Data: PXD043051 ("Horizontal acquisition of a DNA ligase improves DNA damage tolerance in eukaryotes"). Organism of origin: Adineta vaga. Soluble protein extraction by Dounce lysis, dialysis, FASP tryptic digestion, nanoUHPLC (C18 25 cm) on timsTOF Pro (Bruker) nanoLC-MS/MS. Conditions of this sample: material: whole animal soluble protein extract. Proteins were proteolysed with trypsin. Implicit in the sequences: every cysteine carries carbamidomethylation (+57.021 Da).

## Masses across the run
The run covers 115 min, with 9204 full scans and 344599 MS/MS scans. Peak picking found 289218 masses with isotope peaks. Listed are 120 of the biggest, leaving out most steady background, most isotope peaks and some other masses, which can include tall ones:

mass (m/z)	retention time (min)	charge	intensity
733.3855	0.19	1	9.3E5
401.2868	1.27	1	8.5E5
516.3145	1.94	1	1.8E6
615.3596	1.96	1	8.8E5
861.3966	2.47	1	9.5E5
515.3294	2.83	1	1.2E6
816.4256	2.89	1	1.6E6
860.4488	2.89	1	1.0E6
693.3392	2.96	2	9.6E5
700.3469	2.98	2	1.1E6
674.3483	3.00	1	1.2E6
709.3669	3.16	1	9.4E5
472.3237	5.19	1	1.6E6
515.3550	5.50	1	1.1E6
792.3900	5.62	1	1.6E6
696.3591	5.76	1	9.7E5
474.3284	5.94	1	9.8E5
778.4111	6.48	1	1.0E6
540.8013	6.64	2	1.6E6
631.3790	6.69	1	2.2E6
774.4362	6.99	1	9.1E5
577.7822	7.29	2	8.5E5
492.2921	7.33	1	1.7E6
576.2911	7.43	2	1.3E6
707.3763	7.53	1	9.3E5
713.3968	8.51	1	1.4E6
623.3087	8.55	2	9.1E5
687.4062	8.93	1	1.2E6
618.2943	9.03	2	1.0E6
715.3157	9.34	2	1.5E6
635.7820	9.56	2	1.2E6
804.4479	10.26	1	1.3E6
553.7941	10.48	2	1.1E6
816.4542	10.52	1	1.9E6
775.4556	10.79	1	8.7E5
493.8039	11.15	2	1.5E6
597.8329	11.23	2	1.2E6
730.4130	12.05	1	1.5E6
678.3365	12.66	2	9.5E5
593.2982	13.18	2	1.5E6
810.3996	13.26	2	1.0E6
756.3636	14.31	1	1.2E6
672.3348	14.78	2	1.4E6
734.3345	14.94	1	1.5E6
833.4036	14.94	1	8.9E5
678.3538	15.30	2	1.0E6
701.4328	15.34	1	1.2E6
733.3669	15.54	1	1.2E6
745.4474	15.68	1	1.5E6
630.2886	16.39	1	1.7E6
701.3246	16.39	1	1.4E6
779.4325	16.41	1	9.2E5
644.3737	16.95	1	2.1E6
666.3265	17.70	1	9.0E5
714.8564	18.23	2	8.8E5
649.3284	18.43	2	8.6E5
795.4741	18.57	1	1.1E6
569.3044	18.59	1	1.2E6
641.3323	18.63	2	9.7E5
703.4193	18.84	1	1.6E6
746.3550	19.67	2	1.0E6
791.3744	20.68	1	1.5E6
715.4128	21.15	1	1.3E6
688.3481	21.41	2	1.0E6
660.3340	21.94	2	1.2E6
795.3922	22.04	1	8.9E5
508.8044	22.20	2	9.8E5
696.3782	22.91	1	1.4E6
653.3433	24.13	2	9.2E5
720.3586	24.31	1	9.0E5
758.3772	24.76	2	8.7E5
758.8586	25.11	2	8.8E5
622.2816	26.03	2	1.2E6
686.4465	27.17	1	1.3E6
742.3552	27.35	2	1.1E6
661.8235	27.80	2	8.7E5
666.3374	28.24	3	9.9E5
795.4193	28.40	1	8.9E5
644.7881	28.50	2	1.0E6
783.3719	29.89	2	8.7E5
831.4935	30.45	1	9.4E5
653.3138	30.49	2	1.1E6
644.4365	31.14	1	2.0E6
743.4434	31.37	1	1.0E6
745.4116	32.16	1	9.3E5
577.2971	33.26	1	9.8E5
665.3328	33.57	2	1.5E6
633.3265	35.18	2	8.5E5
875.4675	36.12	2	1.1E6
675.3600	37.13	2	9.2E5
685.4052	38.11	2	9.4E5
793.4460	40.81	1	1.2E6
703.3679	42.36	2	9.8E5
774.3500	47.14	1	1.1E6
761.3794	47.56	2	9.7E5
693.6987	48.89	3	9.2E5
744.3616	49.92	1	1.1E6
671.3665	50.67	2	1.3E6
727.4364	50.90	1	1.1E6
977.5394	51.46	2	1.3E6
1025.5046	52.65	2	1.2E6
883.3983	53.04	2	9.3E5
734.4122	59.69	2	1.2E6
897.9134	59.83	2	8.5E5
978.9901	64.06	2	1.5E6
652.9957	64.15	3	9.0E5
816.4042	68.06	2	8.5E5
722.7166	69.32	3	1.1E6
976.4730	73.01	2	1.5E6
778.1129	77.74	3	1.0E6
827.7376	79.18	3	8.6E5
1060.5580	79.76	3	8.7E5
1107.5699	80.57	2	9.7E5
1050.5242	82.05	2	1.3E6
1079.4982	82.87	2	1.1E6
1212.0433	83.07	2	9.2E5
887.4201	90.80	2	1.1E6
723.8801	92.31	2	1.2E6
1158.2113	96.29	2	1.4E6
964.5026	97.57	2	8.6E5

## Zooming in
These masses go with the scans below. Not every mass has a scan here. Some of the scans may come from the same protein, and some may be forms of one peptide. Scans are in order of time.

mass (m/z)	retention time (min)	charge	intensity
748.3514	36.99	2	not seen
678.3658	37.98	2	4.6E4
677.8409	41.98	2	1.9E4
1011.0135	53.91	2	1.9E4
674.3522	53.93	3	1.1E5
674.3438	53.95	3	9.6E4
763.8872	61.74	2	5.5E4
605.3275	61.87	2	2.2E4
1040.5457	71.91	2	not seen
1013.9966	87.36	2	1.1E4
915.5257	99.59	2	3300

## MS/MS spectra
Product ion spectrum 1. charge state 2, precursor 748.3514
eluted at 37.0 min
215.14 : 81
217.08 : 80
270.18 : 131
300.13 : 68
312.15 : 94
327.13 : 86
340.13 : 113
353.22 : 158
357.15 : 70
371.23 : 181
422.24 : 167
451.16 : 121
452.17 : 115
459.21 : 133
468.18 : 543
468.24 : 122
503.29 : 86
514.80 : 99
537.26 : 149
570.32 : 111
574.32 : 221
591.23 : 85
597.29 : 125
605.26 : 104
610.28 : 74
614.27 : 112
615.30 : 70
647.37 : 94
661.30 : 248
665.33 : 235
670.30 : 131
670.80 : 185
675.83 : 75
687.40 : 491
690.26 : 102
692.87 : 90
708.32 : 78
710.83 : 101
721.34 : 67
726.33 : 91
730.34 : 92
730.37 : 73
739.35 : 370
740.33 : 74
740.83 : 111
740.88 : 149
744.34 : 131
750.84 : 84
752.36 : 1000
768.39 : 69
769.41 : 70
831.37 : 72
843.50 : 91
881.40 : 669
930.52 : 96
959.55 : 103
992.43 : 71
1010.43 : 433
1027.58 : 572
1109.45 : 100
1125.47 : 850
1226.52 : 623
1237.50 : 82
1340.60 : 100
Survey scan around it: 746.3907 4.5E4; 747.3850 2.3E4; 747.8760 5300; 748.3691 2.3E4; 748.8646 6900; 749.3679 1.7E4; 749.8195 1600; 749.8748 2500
Best candidate: GVLTDEESQS[+27.9949]FQK [toss-up, 55%] / GVLTEDESQS[+27.9949]FQK [long shot, 15%]
Two adjacent residues could be the other way round.
Interpreted peaks (first sequence): int. LT = 215.14; int. TD = 217.08; b3 = 270.18; b4-H2O = 353.22; b4 = 371.23; y3 = 422.24; int. LTDE = 459.21; b5-H2O = 468.24; y4 = 537.26; b6-H2O = 597.29; b6 = 615.30; y11-H2O^2 = 661.30; y5 = 665.33; y11^2 = 670.30; y11^2+i = 670.80; y12-H2O^2 = 710.83; b7-H2O = 726.33; precursor-H2O^2 = 739.35; b7 = 744.34; y6 = 752.36; b8 = 831.37; y7 = 881.40; y8-H2O = 992.43; y8 = 1010.43; y9 = 1125.47; y10 = 1226.52

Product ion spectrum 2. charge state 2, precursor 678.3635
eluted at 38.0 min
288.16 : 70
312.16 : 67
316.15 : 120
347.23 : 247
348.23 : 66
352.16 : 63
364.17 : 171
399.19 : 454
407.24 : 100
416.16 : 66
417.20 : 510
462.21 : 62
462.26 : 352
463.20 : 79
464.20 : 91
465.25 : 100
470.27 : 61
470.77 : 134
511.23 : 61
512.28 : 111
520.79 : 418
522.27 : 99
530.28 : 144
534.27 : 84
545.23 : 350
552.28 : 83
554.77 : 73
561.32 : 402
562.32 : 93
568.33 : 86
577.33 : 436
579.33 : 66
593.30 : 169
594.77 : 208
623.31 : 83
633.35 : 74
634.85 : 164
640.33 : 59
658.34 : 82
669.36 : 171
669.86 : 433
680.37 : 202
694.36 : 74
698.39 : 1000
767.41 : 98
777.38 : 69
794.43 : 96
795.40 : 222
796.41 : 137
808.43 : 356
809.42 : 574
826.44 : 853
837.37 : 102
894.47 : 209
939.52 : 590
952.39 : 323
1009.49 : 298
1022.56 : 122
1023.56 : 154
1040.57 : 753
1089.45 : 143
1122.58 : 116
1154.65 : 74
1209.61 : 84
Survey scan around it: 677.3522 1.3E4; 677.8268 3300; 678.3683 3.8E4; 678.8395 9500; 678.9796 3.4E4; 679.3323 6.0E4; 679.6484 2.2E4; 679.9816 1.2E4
Best candidate: SDITLQHVDLSK [near certain, 99%]
Interpreted peaks: a3 = 288.16; b3 = 316.15; y3 = 347.23; int. HVD = 352.16; b4-H2O = 399.19; b4 = 417.20; y4 = 462.26; int. HVDL = 465.25; y8^2 = 470.27; b5-H2O = 512.28; y9^2 = 520.79; b5 = 530.28; y5 = 561.32; y10-H2O^2 = 568.33; y10^2 = 577.33; y11^2 = 634.85; b6-H2O = 640.33; b6 = 658.34; precursor-H2O^2 = 669.36; precursor-NH3^2 = 669.86; y6-H2O = 680.37; y6 = 698.39; a7 = 767.41; b7-H2O = 777.38; b7 = 795.40; y7-H2O = 808.43; y7-NH3 = 809.42; y7 = 826.44; b8 = 894.47; y8 = 939.52; b9 = 1009.49; y9-H2O = 1022.56; y9-NH3 = 1023.56; y9 = 1040.57; b10 = 1122.58; b11 = 1209.61

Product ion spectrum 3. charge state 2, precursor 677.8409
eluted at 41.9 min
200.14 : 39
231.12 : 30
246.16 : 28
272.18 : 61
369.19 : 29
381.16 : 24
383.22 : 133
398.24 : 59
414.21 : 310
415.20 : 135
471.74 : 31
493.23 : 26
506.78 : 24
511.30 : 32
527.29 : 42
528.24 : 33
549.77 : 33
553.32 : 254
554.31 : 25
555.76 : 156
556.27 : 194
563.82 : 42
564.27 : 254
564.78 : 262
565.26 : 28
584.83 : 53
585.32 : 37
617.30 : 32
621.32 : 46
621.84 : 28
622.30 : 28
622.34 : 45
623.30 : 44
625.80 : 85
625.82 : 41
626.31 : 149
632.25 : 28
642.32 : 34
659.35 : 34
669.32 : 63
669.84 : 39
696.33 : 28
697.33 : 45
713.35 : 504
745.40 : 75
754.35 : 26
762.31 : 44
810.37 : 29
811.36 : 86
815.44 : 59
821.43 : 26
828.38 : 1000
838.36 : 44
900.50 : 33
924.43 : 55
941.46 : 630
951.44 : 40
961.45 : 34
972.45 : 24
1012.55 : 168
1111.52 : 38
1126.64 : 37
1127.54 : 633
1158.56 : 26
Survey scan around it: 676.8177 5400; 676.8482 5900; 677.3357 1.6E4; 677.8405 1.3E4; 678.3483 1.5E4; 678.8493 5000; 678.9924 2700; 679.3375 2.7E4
Best candidate: NIWIDCGIHAR [near certain, 99%]
Interpreted peaks: a2 = 200.14; y2 = 246.16; y3 = 383.22; b3 = 414.21; b4 = 527.29; y5 = 553.32; y9-NH3^2 = 555.76; y9-NH3^2+i = 556.27; y9^2 = 564.27; y9^2+i = 564.78; b5 = 642.32; precursor-NH3^2 = 669.32; y6-NH3 = 696.33; y6 = 713.35; y7-H2O = 810.37; y7-NH3 = 811.36; y7 = 828.38; y8-NH3 = 924.43; y8 = 941.46; y9 = 1127.54

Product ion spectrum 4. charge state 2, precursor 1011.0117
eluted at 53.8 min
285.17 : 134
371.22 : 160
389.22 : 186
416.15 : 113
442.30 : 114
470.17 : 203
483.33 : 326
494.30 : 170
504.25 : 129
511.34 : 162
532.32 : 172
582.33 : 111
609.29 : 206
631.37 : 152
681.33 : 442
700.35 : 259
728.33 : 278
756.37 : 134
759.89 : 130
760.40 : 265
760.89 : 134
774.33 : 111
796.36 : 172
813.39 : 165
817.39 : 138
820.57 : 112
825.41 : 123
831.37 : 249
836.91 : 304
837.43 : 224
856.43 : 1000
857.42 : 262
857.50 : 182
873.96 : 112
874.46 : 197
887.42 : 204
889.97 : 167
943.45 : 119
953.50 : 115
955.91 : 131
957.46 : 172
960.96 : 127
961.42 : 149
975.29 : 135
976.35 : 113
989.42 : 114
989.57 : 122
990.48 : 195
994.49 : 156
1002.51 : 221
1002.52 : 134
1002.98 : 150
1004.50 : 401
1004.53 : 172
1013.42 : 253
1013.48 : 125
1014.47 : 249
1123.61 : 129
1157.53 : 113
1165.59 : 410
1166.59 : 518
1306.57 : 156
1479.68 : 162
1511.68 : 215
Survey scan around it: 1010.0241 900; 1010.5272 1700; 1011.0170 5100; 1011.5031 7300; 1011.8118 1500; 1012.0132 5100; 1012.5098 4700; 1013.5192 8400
Best candidate: FQLDSHKPLAQFMETTK [near certain, 99%]
Interpreted peaks: b3 = 389.22; b4 = 504.25; y5 = 609.29; a6 = 700.35; b6 = 728.33; y6 = 756.37; b14^2 = 836.91; b7 = 856.43; b15^2 = 887.42; precursor-NH3^2 = 1002.51; y10 = 1165.59; y10+i = 1166.59

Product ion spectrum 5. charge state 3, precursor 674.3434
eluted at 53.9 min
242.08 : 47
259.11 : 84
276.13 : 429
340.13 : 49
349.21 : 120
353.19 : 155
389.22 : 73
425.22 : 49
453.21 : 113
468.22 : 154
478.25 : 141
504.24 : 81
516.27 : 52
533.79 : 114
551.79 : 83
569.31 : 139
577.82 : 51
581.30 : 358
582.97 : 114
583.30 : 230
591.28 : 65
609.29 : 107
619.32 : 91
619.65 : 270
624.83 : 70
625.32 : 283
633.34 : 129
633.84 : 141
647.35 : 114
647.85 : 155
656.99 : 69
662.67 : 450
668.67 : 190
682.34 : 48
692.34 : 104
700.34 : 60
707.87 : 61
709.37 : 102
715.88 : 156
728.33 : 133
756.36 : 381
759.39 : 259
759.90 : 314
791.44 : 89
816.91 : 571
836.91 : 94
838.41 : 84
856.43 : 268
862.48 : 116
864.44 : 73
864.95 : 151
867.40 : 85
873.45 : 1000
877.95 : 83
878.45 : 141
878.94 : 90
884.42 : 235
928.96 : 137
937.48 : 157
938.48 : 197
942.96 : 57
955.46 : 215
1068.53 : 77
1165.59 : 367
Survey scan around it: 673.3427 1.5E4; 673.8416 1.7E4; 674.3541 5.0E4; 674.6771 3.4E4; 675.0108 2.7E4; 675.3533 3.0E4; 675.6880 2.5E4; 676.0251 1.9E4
Same neutral mass as scan 4, in a different charge state and at about the same time. Shared peaks include that scan's b3, b4, b6, b7, b14^2, y5, y6 and y10.
Best candidate: FQLDSHKPLAQFMETTK [near certain, 99%]
Interpreted peaks: b2-NH3 = 259.11; b2 = 276.13; int. DSH = 340.13; y3 = 349.21; int. SHK = 353.19; b3 = 389.22; int. LDSH = 453.21; int. DSHK = 468.22; y4 = 478.25; b4 = 504.24; b9^2 = 533.79; b10^2 = 569.31; y10^2 = 583.30; b5 = 591.28; y5 = 609.29; b11-NH3^2 = 624.83; y16^3 = 625.32; b11^2 = 633.34; b11^2+i = 633.84; y11^2 = 647.35; y11^2+i = 647.85; precursor-NH3^3 = 668.67; a6 = 700.34; y12^2 = 715.88; b6 = 728.33; y6 = 756.36; y13^2 = 759.39; y13^2+i = 759.90; y14^2 = 816.91; b14^2 = 836.91; b7-H2O = 838.41; b7 = 856.43; y15-H2O^2 = 864.44; y15-NH3^2 = 864.95; y7-NH3 = 867.40; y15^2 = 873.45; y7 = 884.42; b16-H2O^2 = 928.96; y16^2 = 937.48; y8 = 955.46; y9 = 1068.53; y10 = 1165.59

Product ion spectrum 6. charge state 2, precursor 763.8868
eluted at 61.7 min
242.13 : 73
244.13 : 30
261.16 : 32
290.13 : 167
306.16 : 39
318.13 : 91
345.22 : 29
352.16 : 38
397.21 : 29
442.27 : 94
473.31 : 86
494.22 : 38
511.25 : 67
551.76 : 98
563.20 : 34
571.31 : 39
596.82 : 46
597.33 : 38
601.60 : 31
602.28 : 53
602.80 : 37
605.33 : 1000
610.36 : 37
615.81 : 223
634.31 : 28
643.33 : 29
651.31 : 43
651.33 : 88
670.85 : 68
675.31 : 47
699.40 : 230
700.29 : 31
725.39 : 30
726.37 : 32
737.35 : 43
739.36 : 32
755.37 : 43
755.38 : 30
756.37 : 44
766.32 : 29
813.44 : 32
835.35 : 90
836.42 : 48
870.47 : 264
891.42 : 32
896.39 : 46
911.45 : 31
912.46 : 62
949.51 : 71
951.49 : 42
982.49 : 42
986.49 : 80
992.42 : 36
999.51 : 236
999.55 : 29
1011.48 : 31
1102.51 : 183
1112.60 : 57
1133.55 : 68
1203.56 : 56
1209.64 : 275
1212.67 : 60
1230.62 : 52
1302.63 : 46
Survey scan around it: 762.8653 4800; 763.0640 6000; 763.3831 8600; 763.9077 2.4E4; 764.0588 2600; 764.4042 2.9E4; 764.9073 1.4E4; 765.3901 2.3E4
Best candidate: WMPLEGNPEVLNK [near certain, 99%]
Interpreted peaks: y2-NH3 = 244.13; y2 = 261.16; a2 = 290.13; b2 = 318.13; y4 = 473.31; int. PLEGN = 511.25; y11-NH3^2 = 596.82; y11^2 = 605.33; y12^2 = 670.85; y6 = 699.40; precursor-NH3^2 = 755.37; y7 = 813.44; y8 = 870.47; y9-NH3 = 982.49; y9 = 999.51; y10 = 1112.60; y11 = 1209.64

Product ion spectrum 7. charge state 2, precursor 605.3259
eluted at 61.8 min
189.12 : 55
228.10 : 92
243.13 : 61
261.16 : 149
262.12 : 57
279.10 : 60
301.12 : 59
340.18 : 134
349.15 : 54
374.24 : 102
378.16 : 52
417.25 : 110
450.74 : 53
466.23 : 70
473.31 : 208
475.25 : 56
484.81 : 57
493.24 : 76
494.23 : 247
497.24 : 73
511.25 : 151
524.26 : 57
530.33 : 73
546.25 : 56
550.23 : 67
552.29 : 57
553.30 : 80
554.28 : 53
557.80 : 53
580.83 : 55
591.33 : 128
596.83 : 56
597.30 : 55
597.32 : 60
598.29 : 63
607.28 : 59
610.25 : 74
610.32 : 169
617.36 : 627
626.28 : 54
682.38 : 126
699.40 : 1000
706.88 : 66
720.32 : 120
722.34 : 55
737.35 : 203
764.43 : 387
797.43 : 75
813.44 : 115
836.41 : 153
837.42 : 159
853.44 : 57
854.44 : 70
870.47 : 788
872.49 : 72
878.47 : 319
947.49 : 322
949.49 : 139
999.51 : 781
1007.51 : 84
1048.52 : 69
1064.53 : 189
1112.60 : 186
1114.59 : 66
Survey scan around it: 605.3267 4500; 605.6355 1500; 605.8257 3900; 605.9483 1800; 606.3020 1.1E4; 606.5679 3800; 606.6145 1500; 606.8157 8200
Against scan 6, this peptide measures about 317.12 Da lighter. The peaks in common include scan 6's y2, y4, y6, y7, y8, y9 and y10.
Best candidate: PLEGNPEVLNK [near certain, 99%]
Interpreted peaks: int. LE = 243.13; y2 = 261.16; int. EGN = 301.12; b3 = 340.18; y3 = 374.24; y4 = 473.31; b5-H2O = 493.24; b5-NH3 = 494.23; b5 = 511.25; int. PEVLN = 553.30; y6-NH3 = 682.38; y6 = 699.40; b7-NH3 = 720.32; b7 = 737.35; y7 = 813.44; b8 = 836.41; b8+i = 837.42; y8-NH3 = 853.44; y8 = 870.47; b9 = 949.49; y9 = 999.51; y10 = 1112.60

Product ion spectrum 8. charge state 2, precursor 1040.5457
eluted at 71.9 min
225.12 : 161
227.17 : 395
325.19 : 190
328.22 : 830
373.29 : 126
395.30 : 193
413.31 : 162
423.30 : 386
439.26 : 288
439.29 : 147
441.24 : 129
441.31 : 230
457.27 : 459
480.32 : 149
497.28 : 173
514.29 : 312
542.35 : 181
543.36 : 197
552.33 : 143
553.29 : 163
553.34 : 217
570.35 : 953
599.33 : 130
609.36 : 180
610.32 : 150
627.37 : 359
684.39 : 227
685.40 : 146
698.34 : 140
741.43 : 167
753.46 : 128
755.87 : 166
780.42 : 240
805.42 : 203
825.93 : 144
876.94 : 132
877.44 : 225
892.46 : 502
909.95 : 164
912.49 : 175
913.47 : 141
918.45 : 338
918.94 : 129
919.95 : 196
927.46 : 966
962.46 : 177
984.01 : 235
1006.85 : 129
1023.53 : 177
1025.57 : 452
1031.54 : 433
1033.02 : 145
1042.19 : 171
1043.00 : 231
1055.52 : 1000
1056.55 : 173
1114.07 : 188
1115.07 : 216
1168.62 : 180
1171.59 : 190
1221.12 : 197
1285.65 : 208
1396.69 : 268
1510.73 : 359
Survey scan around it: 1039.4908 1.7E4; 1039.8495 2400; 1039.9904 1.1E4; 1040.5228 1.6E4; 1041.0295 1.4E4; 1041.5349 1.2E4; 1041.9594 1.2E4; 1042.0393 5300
Best candidate: LIALEGGSGNLYSSDETLIK [very likely, 90%]
Interpreted peaks: b2 = 227.17; int. TLI = 328.22; int. ETLI = 457.27; b8 = 741.43; b9-H2O = 780.42; y7 = 805.42; y8 = 892.46; b10 = 912.49; y18-H2O^2 = 918.45; y18-NH3^2 = 918.94; y18^2 = 927.46; y19^2 = 984.01; b11 = 1025.57; precursor-H2O^2 = 1031.54; y9 = 1055.52; y10 = 1168.62; b12-NH3 = 1171.59

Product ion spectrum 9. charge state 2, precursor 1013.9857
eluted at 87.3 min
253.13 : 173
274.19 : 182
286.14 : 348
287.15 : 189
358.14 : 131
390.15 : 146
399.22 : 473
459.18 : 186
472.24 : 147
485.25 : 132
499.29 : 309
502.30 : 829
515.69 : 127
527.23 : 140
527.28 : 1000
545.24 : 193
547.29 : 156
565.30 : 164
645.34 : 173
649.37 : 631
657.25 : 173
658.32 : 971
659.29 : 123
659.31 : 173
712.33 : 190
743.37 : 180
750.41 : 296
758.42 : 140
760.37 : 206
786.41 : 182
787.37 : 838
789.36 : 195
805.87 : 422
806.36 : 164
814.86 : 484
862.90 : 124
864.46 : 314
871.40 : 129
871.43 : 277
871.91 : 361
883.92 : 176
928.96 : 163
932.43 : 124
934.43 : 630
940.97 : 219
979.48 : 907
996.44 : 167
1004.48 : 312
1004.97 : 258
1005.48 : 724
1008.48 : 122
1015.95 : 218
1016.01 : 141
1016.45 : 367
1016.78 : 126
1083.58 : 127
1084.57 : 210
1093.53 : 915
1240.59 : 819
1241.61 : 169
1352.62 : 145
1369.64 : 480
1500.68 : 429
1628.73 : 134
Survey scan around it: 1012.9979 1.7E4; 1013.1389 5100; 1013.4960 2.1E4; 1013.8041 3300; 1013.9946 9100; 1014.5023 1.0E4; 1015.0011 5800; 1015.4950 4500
Best candidate: GDILQMKFDDNTFDIVR [very likely, 90%]
Interpreted peaks: y2 = 274.19; b3 = 286.14; b4 = 399.22; a5 = 499.29; y4 = 502.30; b5 = 527.28; y5 = 649.37; b6 = 658.32; y6 = 750.41; a7 = 758.42; b7 = 786.41; y7 = 864.46; y14^2 = 871.43; y8 = 979.48; precursor-NH3^2 = 1005.48

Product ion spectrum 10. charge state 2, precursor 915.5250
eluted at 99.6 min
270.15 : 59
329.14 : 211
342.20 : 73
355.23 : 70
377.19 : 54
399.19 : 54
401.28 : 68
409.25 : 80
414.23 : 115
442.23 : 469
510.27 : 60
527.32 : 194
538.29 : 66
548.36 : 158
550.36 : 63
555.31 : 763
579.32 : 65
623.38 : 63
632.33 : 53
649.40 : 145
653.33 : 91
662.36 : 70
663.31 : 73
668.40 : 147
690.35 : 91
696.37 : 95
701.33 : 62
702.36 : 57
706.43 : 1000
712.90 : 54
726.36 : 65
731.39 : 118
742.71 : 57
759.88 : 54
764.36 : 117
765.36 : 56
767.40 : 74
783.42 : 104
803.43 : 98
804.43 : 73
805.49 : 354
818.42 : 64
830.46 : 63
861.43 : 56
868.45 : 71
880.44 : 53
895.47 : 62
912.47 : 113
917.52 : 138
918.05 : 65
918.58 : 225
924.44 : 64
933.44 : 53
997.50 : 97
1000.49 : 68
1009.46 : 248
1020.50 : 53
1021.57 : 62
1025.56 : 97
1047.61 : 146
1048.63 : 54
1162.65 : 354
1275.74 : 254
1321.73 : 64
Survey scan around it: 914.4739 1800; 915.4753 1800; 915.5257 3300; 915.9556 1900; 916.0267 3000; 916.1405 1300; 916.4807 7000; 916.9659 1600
Best candidate: AEQLLIDELVGTFLIR [near certain, 99%]
Interpreted peaks: b3 = 329.14; int. LID = 342.20; int. QLL = 355.23; y3 = 401.28; a4 = 414.23; b4 = 442.23; b5-NH3 = 538.29; y4 = 548.36; b5 = 555.31; y5 = 649.40; b6 = 668.40; y6 = 706.43; b7 = 783.42; y7 = 805.49; b8 = 912.47; y8 = 918.58; b9 = 1025.56; y9 = 1047.61; y10 = 1162.65; y11 = 1275.74

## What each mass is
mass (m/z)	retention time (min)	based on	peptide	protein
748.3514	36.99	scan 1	GVLTDEESQS[+27.9949]FQK (uncertain)	-
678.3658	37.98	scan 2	SDITLQHVDLSK	Methyltransferase type 11 domain-containing protein (A0A814HI48)
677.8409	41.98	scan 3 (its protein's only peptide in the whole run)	NIWIDCGIHAR	Peptidase M14 domain-containing protein (A0A815V1J6) (rests on one peptide)
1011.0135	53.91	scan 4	FQLDSHKPLAQFMETTK	a variant or close relative of Ubiquitin carboxyl-terminal hydrolase (A0A815PGC9)
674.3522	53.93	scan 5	FQLDSHKPLAQFMETTK	a variant or close relative of Ubiquitin carboxyl-terminal hydrolase (A0A815PGC9)
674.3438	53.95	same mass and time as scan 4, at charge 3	FQLDSHKPLAQFMETTK	a variant or close relative of Ubiquitin carboxyl-terminal hydrolase (A0A815PGC9)
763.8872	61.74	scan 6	WMPLEGNPEVLNK	Ubiquitin carboxyl-terminal hydrolase (A0A815PGC9)
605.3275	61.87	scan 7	PLEGNPEVLNK	Ubiquitin carboxyl-terminal hydrolase (A0A815PGC9)
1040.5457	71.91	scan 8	LIALEGGSGNLYSSDETLIK	Methyltransferase type 11 domain-containing protein (A0A814HI48)
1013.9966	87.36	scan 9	GDILQMKFDDNTFDIVR	Methyltransferase type 11 domain-containing protein (A0A814HI48)
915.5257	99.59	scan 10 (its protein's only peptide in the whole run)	AEQLLIDELVGTFLIR	Tyrosine-protein kinase (A0A814UTQ7) (rests on one peptide)

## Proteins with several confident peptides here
- Scans 2, 8 and 9: 3 peptides of Methyltransferase type 11 domain-containing protein (XAT740_LOCUS13656, A0A814HI48, Adineta ricciae). These scans cover residues 164-192 and 207-226 of its 328 residues.
- Scans 4, 5, 6 and 7: 3 peptides of Ubiquitin carboxyl-terminal hydrolase (EDS130_LOCUS39366, A0A815PGC9, Adineta ricciae) or of its close relatives.